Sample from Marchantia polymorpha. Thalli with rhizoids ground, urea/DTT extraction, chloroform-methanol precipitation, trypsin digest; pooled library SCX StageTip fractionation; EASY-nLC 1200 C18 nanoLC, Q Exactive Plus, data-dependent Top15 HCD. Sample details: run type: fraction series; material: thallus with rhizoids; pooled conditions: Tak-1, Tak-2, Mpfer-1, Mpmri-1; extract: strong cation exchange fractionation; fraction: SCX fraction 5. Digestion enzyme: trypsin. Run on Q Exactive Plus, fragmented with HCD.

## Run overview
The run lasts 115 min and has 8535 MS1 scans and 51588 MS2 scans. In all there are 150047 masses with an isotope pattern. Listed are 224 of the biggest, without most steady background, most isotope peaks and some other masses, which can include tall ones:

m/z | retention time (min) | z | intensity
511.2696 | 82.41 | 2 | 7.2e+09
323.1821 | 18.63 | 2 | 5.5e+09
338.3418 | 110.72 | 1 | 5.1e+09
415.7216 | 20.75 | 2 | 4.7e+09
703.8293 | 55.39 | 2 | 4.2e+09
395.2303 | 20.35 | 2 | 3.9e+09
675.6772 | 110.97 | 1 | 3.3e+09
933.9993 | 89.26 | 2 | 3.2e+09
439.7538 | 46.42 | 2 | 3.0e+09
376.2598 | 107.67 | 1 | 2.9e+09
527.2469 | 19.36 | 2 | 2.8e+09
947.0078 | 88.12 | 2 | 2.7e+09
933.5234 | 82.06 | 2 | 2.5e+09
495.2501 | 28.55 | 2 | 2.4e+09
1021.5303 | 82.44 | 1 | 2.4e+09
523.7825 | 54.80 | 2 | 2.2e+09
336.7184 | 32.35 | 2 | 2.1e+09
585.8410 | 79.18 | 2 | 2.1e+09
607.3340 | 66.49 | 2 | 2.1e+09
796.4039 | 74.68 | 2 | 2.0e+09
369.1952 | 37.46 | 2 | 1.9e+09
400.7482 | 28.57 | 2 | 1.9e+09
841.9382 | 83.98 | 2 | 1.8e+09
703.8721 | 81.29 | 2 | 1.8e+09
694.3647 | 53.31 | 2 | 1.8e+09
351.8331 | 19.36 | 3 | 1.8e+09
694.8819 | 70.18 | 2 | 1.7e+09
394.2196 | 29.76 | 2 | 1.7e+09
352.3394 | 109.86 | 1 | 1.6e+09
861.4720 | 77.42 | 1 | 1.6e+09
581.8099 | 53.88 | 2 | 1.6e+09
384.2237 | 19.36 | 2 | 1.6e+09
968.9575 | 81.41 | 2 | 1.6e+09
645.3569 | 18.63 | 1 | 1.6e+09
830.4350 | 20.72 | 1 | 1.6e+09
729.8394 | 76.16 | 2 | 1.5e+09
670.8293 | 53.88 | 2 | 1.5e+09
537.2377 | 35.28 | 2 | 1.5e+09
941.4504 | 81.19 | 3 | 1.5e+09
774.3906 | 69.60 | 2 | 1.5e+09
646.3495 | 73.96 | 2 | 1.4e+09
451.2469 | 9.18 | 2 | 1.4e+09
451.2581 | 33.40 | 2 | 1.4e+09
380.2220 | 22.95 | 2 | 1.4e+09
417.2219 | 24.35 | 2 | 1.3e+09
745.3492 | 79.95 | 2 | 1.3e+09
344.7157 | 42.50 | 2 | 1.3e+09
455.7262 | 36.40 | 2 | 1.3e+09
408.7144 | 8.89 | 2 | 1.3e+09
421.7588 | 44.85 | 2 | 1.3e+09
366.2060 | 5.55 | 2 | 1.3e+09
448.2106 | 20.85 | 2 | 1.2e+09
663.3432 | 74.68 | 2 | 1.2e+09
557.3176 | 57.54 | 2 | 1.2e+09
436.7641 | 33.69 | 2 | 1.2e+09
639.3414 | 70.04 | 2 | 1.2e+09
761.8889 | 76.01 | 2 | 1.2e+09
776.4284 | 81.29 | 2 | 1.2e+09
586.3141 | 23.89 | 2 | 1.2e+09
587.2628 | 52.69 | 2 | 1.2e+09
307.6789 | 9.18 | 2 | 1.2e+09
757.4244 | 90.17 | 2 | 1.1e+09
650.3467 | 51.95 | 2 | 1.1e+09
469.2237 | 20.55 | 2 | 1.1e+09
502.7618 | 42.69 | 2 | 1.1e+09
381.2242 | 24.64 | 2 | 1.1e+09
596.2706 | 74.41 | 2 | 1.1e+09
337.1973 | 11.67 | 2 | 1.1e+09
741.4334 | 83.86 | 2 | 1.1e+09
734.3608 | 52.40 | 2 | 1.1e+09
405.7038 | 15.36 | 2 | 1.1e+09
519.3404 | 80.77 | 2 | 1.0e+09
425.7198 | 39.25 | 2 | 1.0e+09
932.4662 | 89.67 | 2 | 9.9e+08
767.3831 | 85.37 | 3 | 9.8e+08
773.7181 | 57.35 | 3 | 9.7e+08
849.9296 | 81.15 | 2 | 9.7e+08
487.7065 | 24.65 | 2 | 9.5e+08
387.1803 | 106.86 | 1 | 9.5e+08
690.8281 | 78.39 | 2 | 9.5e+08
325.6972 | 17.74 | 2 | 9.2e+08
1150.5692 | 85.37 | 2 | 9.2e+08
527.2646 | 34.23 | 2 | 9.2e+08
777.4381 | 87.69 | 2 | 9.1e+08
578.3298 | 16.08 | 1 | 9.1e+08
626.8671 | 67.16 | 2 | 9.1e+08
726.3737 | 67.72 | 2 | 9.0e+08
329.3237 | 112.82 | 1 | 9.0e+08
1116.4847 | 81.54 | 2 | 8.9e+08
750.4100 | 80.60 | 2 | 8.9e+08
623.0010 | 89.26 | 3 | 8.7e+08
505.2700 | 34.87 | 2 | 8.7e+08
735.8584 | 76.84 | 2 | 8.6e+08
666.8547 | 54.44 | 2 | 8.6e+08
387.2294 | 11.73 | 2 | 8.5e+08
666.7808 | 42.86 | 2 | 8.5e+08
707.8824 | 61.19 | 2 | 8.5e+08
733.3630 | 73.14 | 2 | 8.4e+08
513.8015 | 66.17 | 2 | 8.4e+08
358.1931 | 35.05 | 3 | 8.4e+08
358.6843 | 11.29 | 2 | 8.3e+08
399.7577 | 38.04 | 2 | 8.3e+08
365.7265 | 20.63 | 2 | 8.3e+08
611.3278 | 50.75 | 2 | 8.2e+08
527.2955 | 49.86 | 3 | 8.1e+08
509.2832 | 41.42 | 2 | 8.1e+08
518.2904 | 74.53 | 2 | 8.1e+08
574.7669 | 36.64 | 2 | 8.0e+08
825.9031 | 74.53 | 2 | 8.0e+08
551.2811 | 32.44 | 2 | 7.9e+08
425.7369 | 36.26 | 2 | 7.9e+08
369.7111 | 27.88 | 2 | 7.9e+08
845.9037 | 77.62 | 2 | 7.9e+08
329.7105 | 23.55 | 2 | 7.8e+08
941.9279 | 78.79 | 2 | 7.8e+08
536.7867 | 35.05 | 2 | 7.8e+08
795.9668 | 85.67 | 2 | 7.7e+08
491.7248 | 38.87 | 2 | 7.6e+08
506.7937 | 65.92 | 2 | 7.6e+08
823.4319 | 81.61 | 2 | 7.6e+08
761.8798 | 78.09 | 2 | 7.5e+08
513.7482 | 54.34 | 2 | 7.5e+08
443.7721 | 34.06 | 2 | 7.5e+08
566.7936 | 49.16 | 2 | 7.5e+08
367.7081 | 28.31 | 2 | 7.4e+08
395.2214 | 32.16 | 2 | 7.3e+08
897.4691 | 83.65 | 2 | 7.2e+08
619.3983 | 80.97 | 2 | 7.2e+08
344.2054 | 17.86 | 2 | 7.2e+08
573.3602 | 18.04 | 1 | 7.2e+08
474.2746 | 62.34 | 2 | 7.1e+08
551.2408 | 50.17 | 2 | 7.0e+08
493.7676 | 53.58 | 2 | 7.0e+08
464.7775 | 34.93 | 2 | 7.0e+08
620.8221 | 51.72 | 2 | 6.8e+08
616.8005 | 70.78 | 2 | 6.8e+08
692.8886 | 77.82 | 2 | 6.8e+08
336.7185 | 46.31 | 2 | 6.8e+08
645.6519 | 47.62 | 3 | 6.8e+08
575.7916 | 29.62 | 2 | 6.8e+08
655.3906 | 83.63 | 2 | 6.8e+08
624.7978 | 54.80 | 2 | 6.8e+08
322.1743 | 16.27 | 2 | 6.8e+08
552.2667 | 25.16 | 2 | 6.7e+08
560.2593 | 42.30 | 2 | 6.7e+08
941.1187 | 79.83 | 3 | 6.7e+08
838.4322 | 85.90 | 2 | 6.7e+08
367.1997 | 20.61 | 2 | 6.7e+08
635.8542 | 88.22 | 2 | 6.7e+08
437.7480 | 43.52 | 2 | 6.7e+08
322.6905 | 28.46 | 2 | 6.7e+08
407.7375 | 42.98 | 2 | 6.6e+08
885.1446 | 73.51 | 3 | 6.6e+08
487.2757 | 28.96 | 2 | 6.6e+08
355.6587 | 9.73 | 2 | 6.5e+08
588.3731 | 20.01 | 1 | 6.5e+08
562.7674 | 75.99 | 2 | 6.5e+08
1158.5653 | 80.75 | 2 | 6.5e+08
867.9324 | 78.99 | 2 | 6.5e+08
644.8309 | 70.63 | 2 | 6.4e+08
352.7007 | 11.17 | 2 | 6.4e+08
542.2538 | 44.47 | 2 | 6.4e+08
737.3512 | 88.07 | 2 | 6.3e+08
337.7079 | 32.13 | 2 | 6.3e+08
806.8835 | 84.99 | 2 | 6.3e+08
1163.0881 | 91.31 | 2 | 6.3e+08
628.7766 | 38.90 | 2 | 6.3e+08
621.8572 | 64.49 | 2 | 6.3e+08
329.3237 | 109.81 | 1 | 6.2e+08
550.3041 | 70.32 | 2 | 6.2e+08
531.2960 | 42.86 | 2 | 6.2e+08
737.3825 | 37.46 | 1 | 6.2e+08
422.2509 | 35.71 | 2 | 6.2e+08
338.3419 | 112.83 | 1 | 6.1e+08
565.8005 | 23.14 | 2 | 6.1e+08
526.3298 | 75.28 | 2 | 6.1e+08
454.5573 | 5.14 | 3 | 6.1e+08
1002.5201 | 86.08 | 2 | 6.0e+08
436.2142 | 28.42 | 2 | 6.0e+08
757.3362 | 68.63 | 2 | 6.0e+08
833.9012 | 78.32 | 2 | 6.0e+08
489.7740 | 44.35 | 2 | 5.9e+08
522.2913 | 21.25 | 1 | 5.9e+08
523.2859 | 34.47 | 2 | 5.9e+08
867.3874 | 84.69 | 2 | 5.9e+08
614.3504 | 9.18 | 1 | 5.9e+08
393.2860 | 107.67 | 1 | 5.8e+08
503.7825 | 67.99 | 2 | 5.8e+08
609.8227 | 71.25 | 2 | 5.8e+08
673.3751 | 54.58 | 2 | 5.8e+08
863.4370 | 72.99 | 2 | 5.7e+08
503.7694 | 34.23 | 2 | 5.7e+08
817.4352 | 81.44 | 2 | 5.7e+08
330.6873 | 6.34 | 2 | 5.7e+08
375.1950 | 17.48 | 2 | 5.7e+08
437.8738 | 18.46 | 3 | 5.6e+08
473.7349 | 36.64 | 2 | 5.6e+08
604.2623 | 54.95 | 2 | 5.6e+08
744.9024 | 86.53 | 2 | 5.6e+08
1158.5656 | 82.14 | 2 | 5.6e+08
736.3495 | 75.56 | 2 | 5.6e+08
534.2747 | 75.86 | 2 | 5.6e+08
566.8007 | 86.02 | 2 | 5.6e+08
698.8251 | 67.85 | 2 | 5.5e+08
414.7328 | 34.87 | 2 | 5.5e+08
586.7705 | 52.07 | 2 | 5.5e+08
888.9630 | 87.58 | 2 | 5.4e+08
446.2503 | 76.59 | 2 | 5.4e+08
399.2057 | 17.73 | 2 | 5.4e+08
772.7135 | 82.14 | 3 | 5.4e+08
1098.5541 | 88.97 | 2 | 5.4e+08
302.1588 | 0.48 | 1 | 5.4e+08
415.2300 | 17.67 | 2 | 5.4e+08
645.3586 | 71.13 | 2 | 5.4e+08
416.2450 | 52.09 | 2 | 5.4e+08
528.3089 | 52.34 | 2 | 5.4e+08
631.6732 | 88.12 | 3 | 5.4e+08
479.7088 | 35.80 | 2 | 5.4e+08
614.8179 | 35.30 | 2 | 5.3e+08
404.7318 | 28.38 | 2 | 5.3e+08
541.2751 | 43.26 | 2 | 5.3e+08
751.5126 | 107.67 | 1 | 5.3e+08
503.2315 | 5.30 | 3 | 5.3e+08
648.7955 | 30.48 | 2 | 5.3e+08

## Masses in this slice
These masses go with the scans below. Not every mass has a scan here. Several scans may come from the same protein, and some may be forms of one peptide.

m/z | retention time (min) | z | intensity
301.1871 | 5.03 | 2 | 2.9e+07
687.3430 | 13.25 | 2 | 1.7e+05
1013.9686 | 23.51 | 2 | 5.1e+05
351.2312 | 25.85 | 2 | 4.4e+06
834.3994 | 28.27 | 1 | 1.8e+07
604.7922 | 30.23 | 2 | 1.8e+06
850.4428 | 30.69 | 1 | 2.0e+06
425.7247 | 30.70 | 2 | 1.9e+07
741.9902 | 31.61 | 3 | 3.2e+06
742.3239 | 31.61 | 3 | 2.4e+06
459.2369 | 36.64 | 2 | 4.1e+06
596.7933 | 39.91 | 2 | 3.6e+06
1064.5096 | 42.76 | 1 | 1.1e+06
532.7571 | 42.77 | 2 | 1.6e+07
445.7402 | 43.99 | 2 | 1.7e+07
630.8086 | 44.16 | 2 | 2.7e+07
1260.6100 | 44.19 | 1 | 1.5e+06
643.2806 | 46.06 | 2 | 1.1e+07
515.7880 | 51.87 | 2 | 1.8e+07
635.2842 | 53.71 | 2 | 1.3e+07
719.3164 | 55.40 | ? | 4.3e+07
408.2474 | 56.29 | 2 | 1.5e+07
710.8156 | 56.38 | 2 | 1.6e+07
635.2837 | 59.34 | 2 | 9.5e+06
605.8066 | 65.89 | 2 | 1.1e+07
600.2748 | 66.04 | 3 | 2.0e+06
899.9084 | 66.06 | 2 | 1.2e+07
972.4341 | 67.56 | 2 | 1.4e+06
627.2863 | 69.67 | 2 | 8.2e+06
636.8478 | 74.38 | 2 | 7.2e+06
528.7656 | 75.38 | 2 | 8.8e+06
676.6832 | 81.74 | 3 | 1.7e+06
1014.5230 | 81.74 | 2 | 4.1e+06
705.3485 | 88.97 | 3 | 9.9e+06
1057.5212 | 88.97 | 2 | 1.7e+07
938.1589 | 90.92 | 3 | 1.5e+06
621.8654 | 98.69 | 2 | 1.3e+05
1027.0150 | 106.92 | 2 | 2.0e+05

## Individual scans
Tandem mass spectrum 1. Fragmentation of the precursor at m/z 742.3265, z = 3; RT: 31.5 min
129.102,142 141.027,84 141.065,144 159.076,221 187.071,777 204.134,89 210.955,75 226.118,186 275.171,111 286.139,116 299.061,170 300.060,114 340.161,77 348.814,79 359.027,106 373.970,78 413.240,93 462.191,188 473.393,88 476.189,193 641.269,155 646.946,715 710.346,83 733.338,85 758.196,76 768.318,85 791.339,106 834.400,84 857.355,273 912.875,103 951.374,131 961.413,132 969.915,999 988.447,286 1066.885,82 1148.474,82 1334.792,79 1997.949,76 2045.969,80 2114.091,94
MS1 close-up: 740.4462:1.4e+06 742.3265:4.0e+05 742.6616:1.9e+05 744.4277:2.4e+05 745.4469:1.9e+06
Best hit: GEVPQNANEHC(cam)PGTEAEEAGK picked at isotope +1, probability 90%
From: Cytosolic Fe-S cluster assembly factor NBP35 (NBP35, A0A176VSU4)
Peaks accounted for:
* 129.102 = y1-H2O
* 159.076 = a2
* 187.071 = b2
* 204.134 = y2
* 226.118 = internal PQ
* 275.171 = y3
* 286.139 = b3
* 340.161 = internal PQN
* 646.946 = y18+++
* 733.338 = y7
* 791.339 = y15-H2O++
* 857.355 = y16++
* 912.875 = y17-NH3++
* 961.413 = y18-NH3++
* 969.915 = y18++
* 988.447 = y10
* 1148.474 = y11

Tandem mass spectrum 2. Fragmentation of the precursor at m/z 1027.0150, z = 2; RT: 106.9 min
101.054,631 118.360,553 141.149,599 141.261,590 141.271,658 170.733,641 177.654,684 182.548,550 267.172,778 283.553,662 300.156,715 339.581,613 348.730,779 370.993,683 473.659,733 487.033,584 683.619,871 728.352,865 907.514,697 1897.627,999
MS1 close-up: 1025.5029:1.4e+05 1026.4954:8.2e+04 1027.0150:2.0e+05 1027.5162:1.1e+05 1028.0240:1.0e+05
Best hit: unknown

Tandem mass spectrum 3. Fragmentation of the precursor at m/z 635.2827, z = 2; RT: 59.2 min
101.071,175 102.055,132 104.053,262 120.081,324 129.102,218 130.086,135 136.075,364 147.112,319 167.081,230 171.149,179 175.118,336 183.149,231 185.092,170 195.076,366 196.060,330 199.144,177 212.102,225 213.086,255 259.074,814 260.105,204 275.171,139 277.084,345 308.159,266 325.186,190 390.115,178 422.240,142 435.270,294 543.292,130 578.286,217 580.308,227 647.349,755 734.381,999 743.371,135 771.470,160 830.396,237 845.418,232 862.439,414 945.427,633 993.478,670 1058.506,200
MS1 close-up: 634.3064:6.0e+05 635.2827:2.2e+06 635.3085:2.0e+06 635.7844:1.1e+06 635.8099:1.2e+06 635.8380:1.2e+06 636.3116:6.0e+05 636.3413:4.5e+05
Best hit: EM(ox)MQSPDFIR, probability 99%
From: Uncharacterized protein (AXG93_638s1360, A0A176W543)
Peaks accounted for:
* 101.071 = imm. Q
* 102.055 = a1
* 104.053 = imm. M
* 120.081 = imm. F
* 167.081 = internal SP-H2O
* 175.118 = y1
* 185.092 = internal SP
* 213.086 = b2-CH4SO
* 259.074 = b2-H2O
* 260.105 = internal MQ
* 277.084 = b2
* 390.115 = b3-H2O
* 435.270 = y3
* 647.349 = y5
* 734.381 = y6
* 845.418 = y7-NH3
* 862.439 = y7
* 993.478 = y8
Likely co-fragmented peptide: NPIDSYSAFQK [z=2] - y1 147.112, b2 212.102, y2 275.171, b3 325.186, y3 422.240, y5 580.308, y6 743.371, y7 830.396, y8 945.427, y9 1058.506

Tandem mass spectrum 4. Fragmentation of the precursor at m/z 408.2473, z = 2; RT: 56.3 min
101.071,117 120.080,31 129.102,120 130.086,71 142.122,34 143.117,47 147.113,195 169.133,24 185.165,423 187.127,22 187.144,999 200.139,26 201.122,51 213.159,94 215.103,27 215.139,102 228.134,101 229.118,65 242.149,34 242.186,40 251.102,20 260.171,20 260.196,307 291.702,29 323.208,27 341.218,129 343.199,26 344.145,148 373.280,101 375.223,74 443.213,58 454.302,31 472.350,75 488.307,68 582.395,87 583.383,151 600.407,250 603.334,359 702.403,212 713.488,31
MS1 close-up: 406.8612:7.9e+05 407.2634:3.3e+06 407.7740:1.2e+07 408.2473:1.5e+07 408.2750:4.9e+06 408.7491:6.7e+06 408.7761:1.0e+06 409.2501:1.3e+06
Best hit: IVDIDLK, probability 99%
From: RRM domain-containing protein (AXG93_3617s1210, A0A176WF06)
Peaks accounted for:
* 129.102 = y1-H2O
* 130.086 = y1-NH3
* 147.113 = y1
* 185.165 = a2
* 213.159 = b2
* 242.186 = y2-H2O
* 260.196 = y2
* 344.145 = internal DID
* 375.223 = y3
* 443.213 = internal VDID
* 488.307 = y4
* 603.334 = y5
* 702.403 = y6

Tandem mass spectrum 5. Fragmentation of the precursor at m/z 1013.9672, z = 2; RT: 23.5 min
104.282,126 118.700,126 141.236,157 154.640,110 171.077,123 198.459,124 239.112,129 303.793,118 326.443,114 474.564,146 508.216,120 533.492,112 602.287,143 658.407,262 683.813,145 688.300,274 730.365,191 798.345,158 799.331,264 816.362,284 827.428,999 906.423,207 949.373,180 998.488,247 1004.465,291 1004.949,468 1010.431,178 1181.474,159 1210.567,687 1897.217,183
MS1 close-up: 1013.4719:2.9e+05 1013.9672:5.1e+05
Best hit: QSHTAYQPN(deam)GNPPPSSTNK picked at isotope +1, probability 90%
From: NADH:flavin oxidoreductase/NADH oxidase N-terminal domain-containing protein (AXG93_4123s1130, A0A176WJK5)
Peaks accounted for:
* 239.112 = internal HT
* 508.216 = b5-NH3
* 688.300 = b6
* 730.365 = y7
* 798.345 = b7-H2O
* 799.331 = b7-NH3
* 816.362 = b7
* 827.428 = y8
* 998.488 = y10
* 1004.465 = p-H2O++
* 1004.949 = p-NH3++
* 1010.431 = b9-H2O
* 1181.474 = b11-H2O
* 1210.567 = y12

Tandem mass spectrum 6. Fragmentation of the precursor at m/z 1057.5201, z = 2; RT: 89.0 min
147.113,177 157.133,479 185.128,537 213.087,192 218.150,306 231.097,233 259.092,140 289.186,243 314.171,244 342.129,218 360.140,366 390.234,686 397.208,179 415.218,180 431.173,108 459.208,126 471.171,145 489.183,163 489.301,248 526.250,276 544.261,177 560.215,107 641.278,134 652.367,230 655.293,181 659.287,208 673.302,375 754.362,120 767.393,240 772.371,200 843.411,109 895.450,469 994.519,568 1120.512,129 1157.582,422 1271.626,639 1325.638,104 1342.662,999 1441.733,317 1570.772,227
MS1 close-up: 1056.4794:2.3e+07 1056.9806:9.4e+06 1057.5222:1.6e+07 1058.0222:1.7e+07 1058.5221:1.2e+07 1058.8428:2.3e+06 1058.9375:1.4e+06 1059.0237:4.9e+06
Best hit: AIETEEVANYVQDYVTAAK, probability 99%
From: NADH:flavin oxidoreductase/NADH oxidase N-terminal domain-containing protein (AXG93_4123s1130, A0A176WJK5)
Peaks accounted for:
* 147.113 = y1
* 157.133 = a2
* 185.128 = b2
* 213.087 = internal ET-H2O
* 218.150 = y2
* 231.097 = internal ET
* 259.092 = internal EE
* 289.186 = y3
* 314.171 = b3
* 342.129 = internal ETE-H2O
* 360.140 = internal ETE
* 390.234 = y4
* 397.208 = b4-H2O
* 415.218 = b4
* 459.208 = internal TEEV
* 489.183 = internal ETEE
* 489.301 = y5
* 526.250 = b5-H2O
* 544.261 = b5
* 652.367 = y6
* 655.293 = b6-H2O
* 673.302 = b6
* 754.362 = b7-H2O
* 767.393 = y7
* 772.371 = b7
* 843.411 = b8
* 895.450 = y8
* 994.519 = y9
* 1120.512 = b10
* 1157.582 = y10
* 1271.626 = y11
* 1325.638 = y12-NH3
* 1342.662 = y12
* 1441.733 = y13
* 1570.772 = y14

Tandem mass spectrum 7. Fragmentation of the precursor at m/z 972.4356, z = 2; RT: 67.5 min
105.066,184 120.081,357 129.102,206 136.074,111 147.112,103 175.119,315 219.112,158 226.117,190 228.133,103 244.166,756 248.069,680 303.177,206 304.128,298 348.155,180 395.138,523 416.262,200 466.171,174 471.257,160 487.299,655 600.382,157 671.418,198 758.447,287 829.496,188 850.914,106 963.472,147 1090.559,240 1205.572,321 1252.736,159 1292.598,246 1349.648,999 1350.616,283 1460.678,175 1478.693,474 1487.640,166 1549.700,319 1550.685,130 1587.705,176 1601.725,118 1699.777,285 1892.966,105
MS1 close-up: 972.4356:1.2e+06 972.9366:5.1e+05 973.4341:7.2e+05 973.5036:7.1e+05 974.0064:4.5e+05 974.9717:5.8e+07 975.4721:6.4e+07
Best hit: SC(cam)FAEGSDC(cam)TASAIALQR, probability 99%
From: Cytosolic Fe-S cluster assembly factor NBP35 (NBP35, A0A176VSU4)
Peaks accounted for:
* 120.081 = imm. F
* 175.119 = y1
* 219.112 = internal FA
* 248.069 = b2
* 303.177 = y2
* 348.155 = internal FAE
* 395.138 = b3
* 416.262 = y3
* 466.171 = b4
* 487.299 = y4
* 600.382 = y5
* 671.418 = y6
* 758.447 = y7
* 829.496 = y8
* 1090.559 = y10
* 1205.572 = y11
* 1349.648 = y13
* 1460.678 = y14-H2O
* 1478.693 = y14
* 1549.700 = y15

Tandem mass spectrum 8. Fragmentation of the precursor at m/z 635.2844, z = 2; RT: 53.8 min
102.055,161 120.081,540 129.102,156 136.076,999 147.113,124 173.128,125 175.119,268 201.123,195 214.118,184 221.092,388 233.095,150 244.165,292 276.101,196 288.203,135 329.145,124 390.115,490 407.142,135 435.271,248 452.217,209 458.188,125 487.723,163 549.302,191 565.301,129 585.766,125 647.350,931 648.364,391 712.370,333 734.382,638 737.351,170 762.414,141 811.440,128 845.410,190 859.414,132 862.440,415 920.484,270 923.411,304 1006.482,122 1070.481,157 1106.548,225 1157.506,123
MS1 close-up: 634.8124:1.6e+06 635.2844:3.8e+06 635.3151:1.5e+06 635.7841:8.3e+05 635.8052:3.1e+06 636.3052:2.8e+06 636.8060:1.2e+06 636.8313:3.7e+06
Same precursor as scan 3, but 5 min earlier. A modification may sit on another residue here, which would move the fragments between the two sites. Recurring here: that scan's y1, y3, y5, y6 and y7.
Best hit: EMM(ox)QSPDFIR, probability 95%
From: Uncharacterized protein (AXG93_638s1360, A0A176W543)
Peaks accounted for:
* 102.055 = a1
* 120.081 = imm. F
* 175.119 = y1
* 233.095 = a2
* 288.203 = y2
* 390.115 = b3-H2O
* 407.142 = internal MM(ox)Q
* 435.271 = y3
* 647.350 = y5
* 734.382 = y6
* 845.410 = y7-NH3
* 862.440 = y7
Likely co-fragmented peptide: LSFGESQM(ox)LDK [z=2] - y1 147.113, b2 201.123, y6 737.351, y8 923.411, y9 1070.481, y10 1157.506

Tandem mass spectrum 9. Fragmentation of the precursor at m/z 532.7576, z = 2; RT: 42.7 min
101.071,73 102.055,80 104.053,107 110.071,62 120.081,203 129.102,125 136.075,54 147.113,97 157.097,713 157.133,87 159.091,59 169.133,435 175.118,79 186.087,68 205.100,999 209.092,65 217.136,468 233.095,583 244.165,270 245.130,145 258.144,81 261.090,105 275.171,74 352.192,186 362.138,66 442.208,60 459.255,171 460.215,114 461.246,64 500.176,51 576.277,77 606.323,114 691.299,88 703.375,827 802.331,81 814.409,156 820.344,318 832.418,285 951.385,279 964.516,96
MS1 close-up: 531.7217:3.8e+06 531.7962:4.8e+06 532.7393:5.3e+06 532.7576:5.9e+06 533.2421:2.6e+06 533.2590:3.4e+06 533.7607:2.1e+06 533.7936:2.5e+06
Best hit: TMEPFSQPK, probability 99%
From: NADH:flavin oxidoreductase/NADH oxidase N-terminal domain-containing protein (AXG93_4123s1130, A0A176WJK5)
Peaks accounted for:
* 101.071 = imm. Q
* 102.055 = imm. E
* 104.053 = imm. M
* 120.081 = imm. F
* 129.102 = y1-H2O
* 147.113 = y1
* 205.100 = a2
* 233.095 = b2
* 244.165 = y2
* 245.130 = internal PF
* 261.090 = internal ME
* 352.192 = y6++
* 362.138 = b3
* 459.255 = y4
* 460.215 = internal PFSQ
* 606.323 = y5
* 703.375 = y6
* 814.409 = y7-H2O
* 832.418 = y7

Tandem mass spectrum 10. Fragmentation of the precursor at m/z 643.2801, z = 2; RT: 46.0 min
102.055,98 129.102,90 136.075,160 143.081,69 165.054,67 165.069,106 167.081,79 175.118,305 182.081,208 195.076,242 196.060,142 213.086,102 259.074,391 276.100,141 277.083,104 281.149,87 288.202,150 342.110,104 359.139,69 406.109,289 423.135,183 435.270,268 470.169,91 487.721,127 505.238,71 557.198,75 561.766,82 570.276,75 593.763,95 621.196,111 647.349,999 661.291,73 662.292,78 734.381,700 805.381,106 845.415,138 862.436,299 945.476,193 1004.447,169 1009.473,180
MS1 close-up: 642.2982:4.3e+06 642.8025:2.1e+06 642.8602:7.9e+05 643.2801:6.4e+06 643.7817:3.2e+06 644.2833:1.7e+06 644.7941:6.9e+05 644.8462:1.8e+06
Compared with scan 8, this peptide measures about 15.99 Da heavier. Shared peaks include scan 8's y1, y2, y3, y5, y6 and y7.
Best hit: EM(ox)M(ox)QSPDFIR, probability 99%
From: Uncharacterized protein (AXG93_638s1360, A0A176W543)
Peaks accounted for:
* 102.055 = a1
* 175.118 = y1
* 213.086 = b2-CH4SO
* 259.074 = b2-H2O
* 276.100 = internal M(ox)Q
* 277.083 = b2
* 288.202 = y2
* 406.109 = b3-H2O
* 423.135 = internal M(ox)M(ox)Q
* 435.270 = y3
* 505.238 = y8++
* 621.196 = b5-H2O
* 647.349 = y5
* 734.381 = y6
* 845.415 = y7-NH3
* 862.436 = y7
* 945.476 = y8-CH4SO
* 1009.473 = y8

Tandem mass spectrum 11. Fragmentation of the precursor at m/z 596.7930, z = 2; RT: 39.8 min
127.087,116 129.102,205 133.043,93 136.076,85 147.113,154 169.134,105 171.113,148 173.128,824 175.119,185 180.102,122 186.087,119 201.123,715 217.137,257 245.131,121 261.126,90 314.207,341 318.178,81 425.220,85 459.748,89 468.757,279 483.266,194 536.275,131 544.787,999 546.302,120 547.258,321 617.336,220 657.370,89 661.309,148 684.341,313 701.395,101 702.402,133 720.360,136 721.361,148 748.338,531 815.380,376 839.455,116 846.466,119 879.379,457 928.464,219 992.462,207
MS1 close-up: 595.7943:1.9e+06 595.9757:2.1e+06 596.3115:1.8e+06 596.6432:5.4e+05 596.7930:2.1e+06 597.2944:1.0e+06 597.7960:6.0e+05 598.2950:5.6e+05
Best hit: SIIMSNPQM(ox)R, probability 99%
From: Uncharacterized protein (AXG93_638s1360, A0A176W543)
Peaks accounted for:
* 173.128 = a2
* 175.119 = y1
* 201.123 = b2
* 217.137 = internal IM-CO
* 245.131 = internal IM
* 314.207 = b3
* 483.266 = y4-CH4SO
* 661.309 = y5
* 684.341 = y6-CH4SO
* 748.338 = y6
* 815.380 = y7-CH4SO
* 879.379 = y7
* 928.464 = y8-CH4SO
* 992.462 = y8

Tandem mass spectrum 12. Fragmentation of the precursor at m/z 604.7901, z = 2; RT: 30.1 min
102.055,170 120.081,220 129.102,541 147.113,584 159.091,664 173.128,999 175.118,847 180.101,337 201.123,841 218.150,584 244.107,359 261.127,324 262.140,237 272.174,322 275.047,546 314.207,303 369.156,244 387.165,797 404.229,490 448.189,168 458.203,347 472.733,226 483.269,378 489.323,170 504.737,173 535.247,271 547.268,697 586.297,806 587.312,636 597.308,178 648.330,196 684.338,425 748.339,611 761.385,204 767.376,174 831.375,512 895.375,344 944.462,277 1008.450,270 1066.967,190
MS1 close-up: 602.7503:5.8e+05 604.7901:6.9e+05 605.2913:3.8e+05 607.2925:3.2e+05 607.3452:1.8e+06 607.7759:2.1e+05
Compared with scan 11, this peptide measures about 15.99 Da heavier. Shared peaks include scan 11's b2, b3, y1 and y6. Shifted by that mass: scan 11's y7 to 895.375, y8 to 1008.450.
Best hit: SIIM(ox)SNPQM(ox)R, probability 95%
From: Uncharacterized protein (AXG93_638s1360, A0A176W543)
Peaks accounted for:
* 173.128 = a2
* 175.118 = y1
* 201.123 = b2
* 314.207 = b3
* 448.189 = y7++
* 472.733 = y8-CH4SO++
* 483.269 = y4-CH4SO
* 504.737 = y8++
* 547.268 = y4
* 597.308 = y5-CH4SO
* 684.338 = y6-CH4SO
* 748.339 = y6
* 831.375 = y7-CH4SO
* 895.375 = y7
* 944.462 = y8-CH4SO
* 1008.450 = y8

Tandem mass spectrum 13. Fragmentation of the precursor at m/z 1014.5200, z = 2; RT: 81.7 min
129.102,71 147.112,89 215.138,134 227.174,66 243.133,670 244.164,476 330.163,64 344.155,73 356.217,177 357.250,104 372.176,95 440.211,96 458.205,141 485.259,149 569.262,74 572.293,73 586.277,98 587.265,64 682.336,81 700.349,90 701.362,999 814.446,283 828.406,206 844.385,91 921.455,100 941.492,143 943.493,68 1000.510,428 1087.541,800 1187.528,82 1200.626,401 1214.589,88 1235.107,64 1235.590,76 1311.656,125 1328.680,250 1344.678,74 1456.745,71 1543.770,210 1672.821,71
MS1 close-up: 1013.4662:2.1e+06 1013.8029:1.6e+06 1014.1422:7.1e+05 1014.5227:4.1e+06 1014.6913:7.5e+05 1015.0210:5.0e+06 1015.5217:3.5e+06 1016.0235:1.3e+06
Best hit: LEIESQQLSGELPSC(cam)LPK, probability 99%
From: Leucine-rich repeat-containing N-terminal plant-type domain-containing protein (AXG93_773s1600, A0A176W9X6)
Peaks accounted for:
* 129.102 = y1-H2O
* 147.112 = y1
* 215.138 = a2
* 243.133 = b2
* 244.164 = y2
* 330.163 = internal IES
* 344.155 = internal SQQ
* 356.217 = b3
* 357.250 = y3
* 372.176 = internal EIE
* 458.205 = internal LPSC(cam)
* 485.259 = b4
* 572.293 = b5
* 682.336 = b6-H2O
* 700.349 = b6
* 701.362 = y6
* 814.446 = y7
* 828.406 = b7
* 941.492 = b8
* 943.493 = y8
* 1000.510 = y9
* 1087.541 = y10
* 1200.626 = y11
* 1214.589 = b11
* 1311.656 = y12-NH3
* 1328.680 = y12
* 1456.745 = y13
* 1543.770 = y14
* 1672.821 = y15

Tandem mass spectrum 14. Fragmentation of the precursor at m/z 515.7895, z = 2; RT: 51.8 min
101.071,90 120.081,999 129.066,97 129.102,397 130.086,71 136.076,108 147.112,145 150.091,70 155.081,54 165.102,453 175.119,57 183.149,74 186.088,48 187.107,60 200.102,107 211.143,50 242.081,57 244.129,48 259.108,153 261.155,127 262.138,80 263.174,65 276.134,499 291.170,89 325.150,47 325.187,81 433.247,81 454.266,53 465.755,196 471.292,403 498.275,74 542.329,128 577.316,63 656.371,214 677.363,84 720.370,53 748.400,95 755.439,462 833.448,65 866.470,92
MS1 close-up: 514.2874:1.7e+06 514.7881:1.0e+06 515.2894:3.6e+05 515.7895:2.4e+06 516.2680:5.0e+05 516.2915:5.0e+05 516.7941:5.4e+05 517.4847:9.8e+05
Best hit: FQVNAPLNK, probability 99%
From: NADH:flavin oxidoreductase/NADH oxidase N-terminal domain-containing protein (AXG93_4123s1130, A0A176WJK5)
Peaks accounted for:
* 101.071 = imm. Q
* 120.081 = imm. F
* 129.102 = y1-H2O
* 130.086 = y1-NH3
* 147.112 = y1
* 183.149 = internal PL-CO
* 186.088 = internal NA
* 211.143 = internal PL
* 244.129 = y2-NH3
* 259.108 = b2-NH3
* 261.155 = y2
* 276.134 = b2
* 325.187 = internal PLN
* 454.266 = y4-NH3
* 471.292 = y4
* 542.329 = y5
* 656.371 = y6
* 755.439 = y7
* 866.470 = y8-NH3

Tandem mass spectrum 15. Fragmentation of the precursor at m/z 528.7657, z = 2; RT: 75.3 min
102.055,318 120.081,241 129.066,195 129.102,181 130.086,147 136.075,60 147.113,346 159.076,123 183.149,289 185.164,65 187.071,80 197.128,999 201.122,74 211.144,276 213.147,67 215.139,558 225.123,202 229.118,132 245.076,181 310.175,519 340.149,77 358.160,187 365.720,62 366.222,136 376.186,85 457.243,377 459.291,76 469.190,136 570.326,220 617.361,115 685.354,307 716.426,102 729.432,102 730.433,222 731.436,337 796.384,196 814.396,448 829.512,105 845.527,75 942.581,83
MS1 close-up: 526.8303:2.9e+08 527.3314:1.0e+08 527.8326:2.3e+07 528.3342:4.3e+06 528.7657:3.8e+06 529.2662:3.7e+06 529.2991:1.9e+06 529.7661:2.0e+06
Best hit: EIEDLFYK, probability 99%
From: RRM domain-containing protein (AXG93_3617s1210, A0A176WF06)
Peaks accounted for:
* 102.055 = a1
* 120.081 = imm. F
* 129.102 = y1-H2O
* 130.086 = y1-NH3
* 136.075 = imm. Y
* 147.113 = y1
* 201.122 = internal DL-CO
* 215.139 = a2
* 225.123 = b2-H2O
* 229.118 = internal DL
* 245.076 = internal ED
* 310.175 = y2
* 340.149 = internal IED-H2O
* 358.160 = internal IED
* 376.186 = internal DLF
* 457.243 = y3
* 469.190 = b4-H2O
* 570.326 = y4
* 685.354 = y5
* 796.384 = y6-H2O
* 814.396 = y6

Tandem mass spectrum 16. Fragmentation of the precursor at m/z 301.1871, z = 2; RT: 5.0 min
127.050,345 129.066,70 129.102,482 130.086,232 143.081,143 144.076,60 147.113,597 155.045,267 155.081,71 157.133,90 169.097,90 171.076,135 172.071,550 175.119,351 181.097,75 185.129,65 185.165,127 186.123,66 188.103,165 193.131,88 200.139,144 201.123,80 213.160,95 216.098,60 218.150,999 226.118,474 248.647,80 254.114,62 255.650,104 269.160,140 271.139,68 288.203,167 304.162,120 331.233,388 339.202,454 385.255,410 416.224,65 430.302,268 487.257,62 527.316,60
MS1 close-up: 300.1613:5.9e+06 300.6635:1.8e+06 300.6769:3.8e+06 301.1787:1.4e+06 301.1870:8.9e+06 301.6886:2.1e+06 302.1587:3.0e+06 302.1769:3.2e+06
Best hit: unassigned

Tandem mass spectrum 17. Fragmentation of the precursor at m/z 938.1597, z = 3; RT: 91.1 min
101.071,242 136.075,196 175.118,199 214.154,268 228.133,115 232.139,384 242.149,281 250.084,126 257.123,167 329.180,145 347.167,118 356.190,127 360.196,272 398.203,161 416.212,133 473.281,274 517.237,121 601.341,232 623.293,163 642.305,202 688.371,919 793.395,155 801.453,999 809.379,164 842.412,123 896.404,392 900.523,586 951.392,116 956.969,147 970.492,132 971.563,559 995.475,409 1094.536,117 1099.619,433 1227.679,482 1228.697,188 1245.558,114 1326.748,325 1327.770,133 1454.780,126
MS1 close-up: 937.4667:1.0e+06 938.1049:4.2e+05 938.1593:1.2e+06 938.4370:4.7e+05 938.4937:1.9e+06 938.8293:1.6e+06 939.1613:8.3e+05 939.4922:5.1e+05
Best hit: QISSPESLQQM(ox)LQVQQAVLSQLQGR, probability 98%
From: Uncharacterized protein (AXG93_638s1360, A0A176W543)
Peaks accounted for:
* 101.071 = a1
* 175.118 = y1
* 214.154 = a2
* 228.133 = internal QV
* 232.139 = y2
* 242.149 = b2
* 257.123 = internal QQ
* 329.180 = b3
* 356.190 = internal QVQ
* 360.196 = y3
* 398.203 = b4-H2O
* 416.212 = b4
* 473.281 = y4
* 601.341 = y5
* 642.305 = b6
* 688.371 = y6
* 801.453 = y7
* 842.412 = b8
* 900.523 = y8
* 971.563 = y9
* 1099.619 = y10
* 1227.679 = y11
* 1326.748 = y12

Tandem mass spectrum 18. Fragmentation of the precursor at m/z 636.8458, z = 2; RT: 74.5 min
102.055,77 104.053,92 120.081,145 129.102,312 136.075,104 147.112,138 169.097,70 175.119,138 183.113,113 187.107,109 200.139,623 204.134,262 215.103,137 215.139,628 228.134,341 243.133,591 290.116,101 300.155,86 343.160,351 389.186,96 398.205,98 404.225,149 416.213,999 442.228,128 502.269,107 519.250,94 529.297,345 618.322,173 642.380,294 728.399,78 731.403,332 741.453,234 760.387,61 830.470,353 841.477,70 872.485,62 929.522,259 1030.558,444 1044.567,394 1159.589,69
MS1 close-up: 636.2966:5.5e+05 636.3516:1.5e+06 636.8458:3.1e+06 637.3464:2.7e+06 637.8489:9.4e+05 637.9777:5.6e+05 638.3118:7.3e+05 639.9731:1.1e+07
Best hit: IETGMVILPDGK, probability 99%
From: NADH:flavin oxidoreductase/NADH oxidase N-terminal domain-containing protein (AXG93_4123s1130, A0A176WJK5)
Peaks accounted for:
* 102.055 = imm. E
* 104.053 = imm. M
* 129.102 = y1-H2O
* 147.112 = y1
* 187.107 = y2-NH3
* 204.134 = y2
* 215.139 = a2
* 243.133 = b2
* 290.116 = internal TGM
* 389.186 = internal TGMV
* 398.205 = y4-H2O
* 416.213 = y4
* 529.297 = y5
* 642.380 = y6
* 741.453 = y7
* 872.485 = y8
* 1030.558 = y10

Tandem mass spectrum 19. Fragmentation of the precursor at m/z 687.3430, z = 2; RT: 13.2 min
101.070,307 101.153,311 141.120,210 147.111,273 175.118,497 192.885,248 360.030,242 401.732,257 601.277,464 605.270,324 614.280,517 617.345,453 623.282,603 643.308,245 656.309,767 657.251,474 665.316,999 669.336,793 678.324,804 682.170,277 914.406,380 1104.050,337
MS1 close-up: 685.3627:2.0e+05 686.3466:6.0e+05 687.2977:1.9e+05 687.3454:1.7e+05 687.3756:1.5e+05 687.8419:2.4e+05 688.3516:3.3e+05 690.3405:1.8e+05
Best hit: no peptide assigned

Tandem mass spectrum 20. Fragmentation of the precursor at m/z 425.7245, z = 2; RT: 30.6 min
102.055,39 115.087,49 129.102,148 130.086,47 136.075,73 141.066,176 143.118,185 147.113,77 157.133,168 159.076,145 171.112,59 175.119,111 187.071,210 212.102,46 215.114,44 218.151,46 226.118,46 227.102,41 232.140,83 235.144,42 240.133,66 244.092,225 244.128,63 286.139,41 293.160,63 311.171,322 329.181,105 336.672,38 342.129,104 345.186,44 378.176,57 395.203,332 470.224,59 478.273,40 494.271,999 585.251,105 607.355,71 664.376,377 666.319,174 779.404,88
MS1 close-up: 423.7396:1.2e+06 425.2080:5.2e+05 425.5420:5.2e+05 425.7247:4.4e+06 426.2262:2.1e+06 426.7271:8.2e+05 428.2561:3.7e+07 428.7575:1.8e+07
Best hit: ADGIVYGR, probability 99%
From: NADH:flavin oxidoreductase/NADH oxidase N-terminal domain-containing protein (AXG93_4123s1130, A0A176WJK5)
Peaks accounted for:
* 136.075 = imm. Y
* 143.118 = internal GI-CO
* 159.076 = a2
* 171.112 = internal GI
* 175.119 = y1
* 187.071 = b2
* 215.114 = y2-NH3
* 232.140 = y2
* 244.092 = b3
* 286.139 = internal DGI
* 378.176 = y3-NH3
* 395.203 = y3
* 494.271 = y4
* 607.355 = y5
* 664.376 = y6
* 779.404 = y7

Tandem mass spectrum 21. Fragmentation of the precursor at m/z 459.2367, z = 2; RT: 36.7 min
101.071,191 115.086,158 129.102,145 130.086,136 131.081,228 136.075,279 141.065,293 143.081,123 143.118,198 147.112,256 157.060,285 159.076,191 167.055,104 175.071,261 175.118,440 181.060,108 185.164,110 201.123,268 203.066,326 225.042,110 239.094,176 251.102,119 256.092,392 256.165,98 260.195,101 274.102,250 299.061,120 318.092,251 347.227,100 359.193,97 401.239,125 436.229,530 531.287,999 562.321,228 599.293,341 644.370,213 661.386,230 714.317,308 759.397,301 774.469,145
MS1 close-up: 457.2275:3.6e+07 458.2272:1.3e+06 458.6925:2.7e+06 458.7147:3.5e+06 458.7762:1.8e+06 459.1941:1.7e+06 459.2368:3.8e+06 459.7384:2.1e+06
Best hit: GTDIAGIDR, probability 98%
From: ESCRT-II complex subunit VPS25 (AXG93_4182s1200, A0A176VFL9)
Peaks accounted for:
* 131.081 = a2
* 141.065 = b2-H2O
* 159.076 = b2
* 175.118 = y1
* 256.092 = b3-H2O
* 274.102 = b3
* 531.287 = y5
* 644.370 = y6
* 759.397 = y7
Likely co-fragmented peptide: SDDYGFGR [z=2] - b2 203.066, b3 318.092, y4 436.229, y5 599.293, y6 714.317

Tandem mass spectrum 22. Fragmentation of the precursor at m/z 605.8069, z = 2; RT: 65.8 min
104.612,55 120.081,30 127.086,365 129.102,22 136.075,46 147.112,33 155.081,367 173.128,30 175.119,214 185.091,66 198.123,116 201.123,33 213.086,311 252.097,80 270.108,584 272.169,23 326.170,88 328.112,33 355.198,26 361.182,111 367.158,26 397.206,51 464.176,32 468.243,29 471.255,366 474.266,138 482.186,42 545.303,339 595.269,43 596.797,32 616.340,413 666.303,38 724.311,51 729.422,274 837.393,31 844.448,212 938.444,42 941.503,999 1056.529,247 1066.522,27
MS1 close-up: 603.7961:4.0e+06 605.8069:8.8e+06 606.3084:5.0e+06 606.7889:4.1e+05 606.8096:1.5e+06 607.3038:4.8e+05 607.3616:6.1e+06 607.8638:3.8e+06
Best hit: GPDPDLAAIADR, probability 99%
From: Cytosolic Fe-S cluster assembly factor NBP35 (NBP35, A0A176VSU4)
Peaks accounted for:
* 127.086 = a2
* 155.081 = b2
* 175.119 = y1
* 185.091 = internal PD-CO
* 213.086 = internal PD
* 252.097 = b3-H2O
* 270.108 = b3
* 326.170 = internal PDL
* 328.112 = internal DPD
* 361.182 = y3
* 367.158 = b4
* 397.206 = internal PDLA
* 464.176 = b5-H2O
* 468.243 = internal PDLAA
* 471.255 = y9++
* 474.266 = y4
* 482.186 = b5
* 545.303 = y5
* 595.269 = b6
* 596.797 = p-H2O++
* 616.340 = y6
* 666.303 = b7
* 729.422 = y7
* 844.448 = y8
* 941.503 = y9
* 1056.529 = y10

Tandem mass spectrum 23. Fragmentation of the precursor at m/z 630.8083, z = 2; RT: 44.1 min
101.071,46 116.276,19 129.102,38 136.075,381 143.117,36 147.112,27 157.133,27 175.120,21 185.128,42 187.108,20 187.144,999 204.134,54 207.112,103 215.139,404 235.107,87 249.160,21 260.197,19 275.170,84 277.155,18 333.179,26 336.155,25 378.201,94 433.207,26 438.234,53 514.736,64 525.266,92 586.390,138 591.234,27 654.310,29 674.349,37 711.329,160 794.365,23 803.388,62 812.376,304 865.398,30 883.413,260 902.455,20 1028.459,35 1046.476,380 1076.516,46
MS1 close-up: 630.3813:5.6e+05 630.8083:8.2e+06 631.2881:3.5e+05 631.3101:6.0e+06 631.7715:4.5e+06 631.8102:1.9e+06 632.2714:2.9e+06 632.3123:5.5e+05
Best hit: TLYATGESYAGK, probability 99%
From: Carboxypeptidase (AXG93_1952s1050, A0A176WLL1)
Peaks accounted for:
* 129.102 = y1-H2O
* 136.075 = imm. Y
* 147.112 = y1
* 187.108 = y2-NH3
* 187.144 = a2
* 204.134 = y2
* 207.112 = internal YA-CO
* 215.139 = b2
* 235.107 = internal YA
* 249.160 = internal LY-CO
* 275.170 = y3
* 277.155 = internal LY
* 336.155 = internal YAT
* 378.201 = b3
* 433.207 = y9-H2O++
* 438.234 = y4
* 514.736 = y10-H2O++
* 525.266 = y5
* 654.310 = y6
* 711.329 = y7
* 794.365 = y8-H2O
* 812.376 = y8
* 865.398 = y9-H2O
* 883.413 = y9
* 1028.459 = y10-H2O
* 1046.476 = y10
Likely co-fragmented peptide: IASSVEAEAEVR [z=2] - y1 175.120, b2 185.128, y6 674.349, y7 803.388, y8 902.455, y10 1076.516

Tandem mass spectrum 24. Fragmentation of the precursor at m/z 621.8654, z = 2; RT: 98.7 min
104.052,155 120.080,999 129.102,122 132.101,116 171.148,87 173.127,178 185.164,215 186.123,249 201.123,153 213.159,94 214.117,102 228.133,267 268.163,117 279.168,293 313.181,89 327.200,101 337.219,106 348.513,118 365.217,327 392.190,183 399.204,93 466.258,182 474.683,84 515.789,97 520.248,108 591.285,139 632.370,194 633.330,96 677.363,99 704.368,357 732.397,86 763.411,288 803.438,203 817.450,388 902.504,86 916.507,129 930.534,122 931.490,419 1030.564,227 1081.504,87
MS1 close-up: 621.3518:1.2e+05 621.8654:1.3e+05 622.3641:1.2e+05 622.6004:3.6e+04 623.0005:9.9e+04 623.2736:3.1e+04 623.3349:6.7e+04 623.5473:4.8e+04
Best hit: no reliable match

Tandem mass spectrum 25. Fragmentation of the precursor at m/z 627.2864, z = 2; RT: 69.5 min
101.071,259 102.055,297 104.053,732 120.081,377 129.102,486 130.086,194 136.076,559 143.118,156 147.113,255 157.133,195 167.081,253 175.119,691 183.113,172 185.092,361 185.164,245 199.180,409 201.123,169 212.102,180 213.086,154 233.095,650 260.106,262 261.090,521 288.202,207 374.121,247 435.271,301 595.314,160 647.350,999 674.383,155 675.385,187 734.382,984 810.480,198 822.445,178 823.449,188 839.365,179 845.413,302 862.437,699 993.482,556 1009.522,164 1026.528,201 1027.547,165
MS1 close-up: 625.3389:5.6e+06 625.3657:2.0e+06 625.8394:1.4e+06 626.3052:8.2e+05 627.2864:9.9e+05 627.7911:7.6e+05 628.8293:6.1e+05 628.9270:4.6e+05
Compared with scan 3, this peptide measures about 15.99 Da lighter. Recurring here: that scan's y1, y3, y5, y6, y7 and y8. Moved by the same mass: that scan's b2 to 261.090.
Best hit: EMMQSPDFIR, probability 99%
From: Uncharacterized protein (AXG93_638s1360, A0A176W543)
Peaks accounted for:
* 101.071 = imm. Q
* 102.055 = a1
* 104.053 = imm. M
* 120.081 = imm. F
* 167.081 = internal SP-H2O
* 175.119 = y1
* 185.092 = internal SP
* 213.086 = internal PD
* 233.095 = a2
* 260.106 = internal MQ
* 261.090 = b2
* 288.202 = y2
* 374.121 = b3-H2O
* 435.271 = y3
* 647.350 = y5
* 734.382 = y6
* 845.413 = y7-NH3
* 862.437 = y7
* 993.482 = y8

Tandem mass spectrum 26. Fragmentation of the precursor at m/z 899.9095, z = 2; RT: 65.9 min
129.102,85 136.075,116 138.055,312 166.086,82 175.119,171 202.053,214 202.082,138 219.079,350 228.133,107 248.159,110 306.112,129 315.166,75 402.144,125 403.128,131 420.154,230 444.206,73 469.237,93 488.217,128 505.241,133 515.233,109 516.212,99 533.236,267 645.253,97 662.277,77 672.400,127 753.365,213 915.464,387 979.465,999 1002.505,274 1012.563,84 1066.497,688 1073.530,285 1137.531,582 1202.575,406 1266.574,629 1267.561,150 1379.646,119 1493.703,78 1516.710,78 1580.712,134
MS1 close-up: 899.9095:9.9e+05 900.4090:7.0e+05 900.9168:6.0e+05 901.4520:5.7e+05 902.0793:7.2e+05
Best hit: AM(ox)SNIEASPEGFNM(ox)LR, probability 99%
From: Uncharacterized protein (AXG93_638s1360, A0A176W543)
Peaks accounted for:
* 175.119 = y1
* 202.082 = internal SN
* 219.079 = b2
* 228.133 = internal NI
* 306.112 = b3
* 315.166 = internal SNI
* 402.144 = b4-H2O
* 403.128 = b4-NH3
* 420.154 = b4
* 444.206 = internal SNIE
* 469.237 = b5-CH4SO
* 505.241 = a5
* 516.212 = b5-NH3
* 533.236 = b5
* 645.253 = b6-NH3
* 662.277 = b6
* 753.365 = y6
* 915.464 = y8-CH4SO
* 979.465 = y8
* 1066.497 = y9
* 1073.530 = y10-CH4SO
* 1137.531 = y10
* 1202.575 = y11-CH4SO
* 1266.574 = y11
* 1379.646 = y12
* 1493.703 = y13

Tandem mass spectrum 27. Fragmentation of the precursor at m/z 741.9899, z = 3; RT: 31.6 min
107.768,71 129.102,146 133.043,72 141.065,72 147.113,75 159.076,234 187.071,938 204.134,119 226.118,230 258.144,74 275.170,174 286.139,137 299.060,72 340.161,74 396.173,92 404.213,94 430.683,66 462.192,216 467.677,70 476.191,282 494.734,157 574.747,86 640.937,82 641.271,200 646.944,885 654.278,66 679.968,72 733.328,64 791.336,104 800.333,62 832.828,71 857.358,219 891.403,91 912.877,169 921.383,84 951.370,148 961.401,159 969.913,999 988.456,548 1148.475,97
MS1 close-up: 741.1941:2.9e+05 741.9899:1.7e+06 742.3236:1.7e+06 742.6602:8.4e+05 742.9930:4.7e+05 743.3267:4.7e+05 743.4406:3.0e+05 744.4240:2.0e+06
Best hit: GEVPQNANEHC(cam)PGTEAEEAGK, probability 99%
From: Cytosolic Fe-S cluster assembly factor NBP35 (NBP35, A0A176VSU4)
Peaks accounted for:
* 129.102 = y1-H2O
* 133.043 = imm. C(cam)
* 147.113 = y1
* 159.076 = a2
* 187.071 = b2
* 204.134 = y2
* 226.118 = internal PQ
* 258.144 = a3
* 275.170 = y3
* 286.139 = b3
* 340.161 = internal PQN
* 404.213 = y4
* 494.734 = y10++
* 574.747 = y11++
* 646.944 = y18+++
* 654.278 = internal PQNANE
* 679.968 = y19+++
* 733.328 = y7
* 791.336 = y15-H2O++
* 800.333 = y15++
* 857.358 = y16++
* 891.403 = y9
* 912.877 = y17-NH3++
* 921.383 = y17++
* 961.401 = y18-NH3++
* 969.913 = y18++
* 988.456 = y10

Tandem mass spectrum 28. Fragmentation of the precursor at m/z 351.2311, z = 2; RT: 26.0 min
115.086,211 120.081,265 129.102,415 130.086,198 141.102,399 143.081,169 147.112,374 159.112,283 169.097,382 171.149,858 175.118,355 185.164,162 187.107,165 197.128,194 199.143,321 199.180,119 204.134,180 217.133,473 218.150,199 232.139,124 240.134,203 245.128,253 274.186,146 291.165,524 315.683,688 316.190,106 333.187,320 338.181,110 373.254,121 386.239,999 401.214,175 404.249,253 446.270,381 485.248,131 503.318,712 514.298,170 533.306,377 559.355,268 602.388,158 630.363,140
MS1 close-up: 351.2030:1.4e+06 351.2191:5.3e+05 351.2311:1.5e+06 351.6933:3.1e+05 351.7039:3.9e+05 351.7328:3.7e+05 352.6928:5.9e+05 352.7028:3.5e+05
Best hit: VVVLSGK, probability 99%
From: Cytosolic Fe-S cluster assembly factor NBP35 (NBP35, A0A176VSU4)
Peaks accounted for:
* 129.102 = y1-H2O
* 130.086 = y1-NH3
* 147.112 = y1
* 171.149 = a2
* 187.107 = y2-NH3
* 199.143 = b2
* 204.134 = y2
* 291.165 = y3
* 386.239 = y4-H2O
* 404.249 = y4
* 503.318 = y5
* 602.388 = y6

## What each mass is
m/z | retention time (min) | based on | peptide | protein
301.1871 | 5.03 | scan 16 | no label | -
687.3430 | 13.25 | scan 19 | no label | -
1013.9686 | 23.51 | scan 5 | QSHTAYQPN(deam)GNPPPSSTNK picked at isotope +1 | NADH:flavin oxidoreductase/NADH oxidase N-terminal domain-containing protein (A0A176WJK5)
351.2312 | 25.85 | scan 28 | VVVLSGK | NBP35
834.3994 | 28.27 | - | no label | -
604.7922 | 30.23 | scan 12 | SIIM(ox)SNPQM(ox)R | Uncharacterized protein (A0A176W543)
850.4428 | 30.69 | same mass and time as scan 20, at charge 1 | ADGIVYGR | NADH:flavin oxidoreductase/NADH oxidase N-terminal domain-containing protein (A0A176WJK5)
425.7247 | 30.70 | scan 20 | ADGIVYGR | NADH:flavin oxidoreductase/NADH oxidase N-terminal domain-containing protein (A0A176WJK5)
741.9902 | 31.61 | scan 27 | GEVPQNANEHC(cam)PGTEAEEAGK | NBP35
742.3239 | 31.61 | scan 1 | GEVPQNANEHC(cam)PGTEAEEAGK picked at isotope +1 | NBP35
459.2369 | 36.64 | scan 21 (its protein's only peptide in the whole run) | GTDIAGIDR | ESCRT-II complex subunit VPS25 (A0A176VFL9) (rests on one peptide)
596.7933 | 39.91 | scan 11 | SIIMSNPQM(ox)R | Uncharacterized protein (A0A176W543)
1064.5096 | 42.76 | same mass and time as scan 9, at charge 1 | TMEPFSQPK | NADH:flavin oxidoreductase/NADH oxidase N-terminal domain-containing protein (A0A176WJK5)
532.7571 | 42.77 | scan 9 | TMEPFSQPK | NADH:flavin oxidoreductase/NADH oxidase N-terminal domain-containing protein (A0A176WJK5)
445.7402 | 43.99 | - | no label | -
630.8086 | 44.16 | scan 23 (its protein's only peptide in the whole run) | TLYATGESYAGK | Carboxypeptidase (A0A176WLL1) (rests on one peptide)
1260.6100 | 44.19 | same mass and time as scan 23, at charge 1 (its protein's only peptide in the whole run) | TLYATGESYAGK | Carboxypeptidase (A0A176WLL1) (rests on one peptide)
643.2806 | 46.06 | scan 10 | EM(ox)M(ox)QSPDFIR | Uncharacterized protein (A0A176W543)
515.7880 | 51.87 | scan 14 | FQVNAPLNK | NADH:flavin oxidoreductase/NADH oxidase N-terminal domain-containing protein (A0A176WJK5)
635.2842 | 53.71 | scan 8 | EMM(ox)QSPDFIR | Uncharacterized protein (A0A176W543)
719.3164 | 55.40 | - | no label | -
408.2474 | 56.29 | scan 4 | IVDIDLK | RRM domain-containing protein (A0A176WF06)
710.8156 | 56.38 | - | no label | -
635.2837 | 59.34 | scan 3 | EM(ox)MQSPDFIR | Uncharacterized protein (A0A176W543)
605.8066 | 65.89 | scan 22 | GPDPDLAAIADR | NBP35
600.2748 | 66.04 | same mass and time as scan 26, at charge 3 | AM(ox)SNIEASPEGFNM(ox)LR | Uncharacterized protein (A0A176W543)
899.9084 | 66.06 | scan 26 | AM(ox)SNIEASPEGFNM(ox)LR | Uncharacterized protein (A0A176W543)
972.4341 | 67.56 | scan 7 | SC(cam)FAEGSDC(cam)TASAIALQR | NBP35
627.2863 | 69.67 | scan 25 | EMMQSPDFIR | Uncharacterized protein (A0A176W543)
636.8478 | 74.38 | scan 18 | IETGMVILPDGK | NADH:flavin oxidoreductase/NADH oxidase N-terminal domain-containing protein (A0A176WJK5)
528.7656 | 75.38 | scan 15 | EIEDLFYK | RRM domain-containing protein (A0A176WF06)
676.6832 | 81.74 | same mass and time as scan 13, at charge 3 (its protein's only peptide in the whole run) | LEIESQQLSGELPSC(cam)LPK | Leucine-rich repeat-containing N-terminal plant-type domain-containing protein (A0A176W9X6) (rests on one peptide)
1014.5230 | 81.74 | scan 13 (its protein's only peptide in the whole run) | LEIESQQLSGELPSC(cam)LPK | Leucine-rich repeat-containing N-terminal plant-type domain-containing protein (A0A176W9X6) (rests on one peptide)
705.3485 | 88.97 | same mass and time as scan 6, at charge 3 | AIETEEVANYVQDYVTAAK | NADH:flavin oxidoreductase/NADH oxidase N-terminal domain-containing protein (A0A176WJK5)
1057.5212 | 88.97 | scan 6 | AIETEEVANYVQDYVTAAK | NADH:flavin oxidoreductase/NADH oxidase N-terminal domain-containing protein (A0A176WJK5)
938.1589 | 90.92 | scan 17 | QISSPESLQQM(ox)LQVQQAVLSQLQGR | Uncharacterized protein (A0A176W543)
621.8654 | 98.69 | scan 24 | no label | -
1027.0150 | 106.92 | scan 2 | no label | -

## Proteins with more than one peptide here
- Scans 1, 7, 22, 27 and 28: 4 peptides of Cytosolic Fe-S cluster assembly factor NBP35 (NBP35, A0A176VSU4). These scans cover residues 13-33, 52-63, 71-77 and 330-347 of its 360 residues.
- Scans 3, 8, 10, 11, 12, 17, 25 and 26: 4 peptides of Uncharacterized protein (AXG93_638s1360, A0A176W543). These scans cover residues 204-213, 255-270 and 486-520 of its 614 residues.
- Scans 4 and 15: 2 peptides of RRM domain-containing protein (AXG93_3617s1210, A0A176WF06). These scans cover residues 22-29 and 33-39 of its 168 residues.
- Scans 5, 6, 9, 14, 18 and 20: 6 peptides of NADH:flavin oxidoreductase/NADH oxidase N-terminal domain-containing protein (AXG93_4123s1130, A0A176WJK5). These scans cover residues 121-139, 141-180, 330-337 and 349-357 of its 383 residues.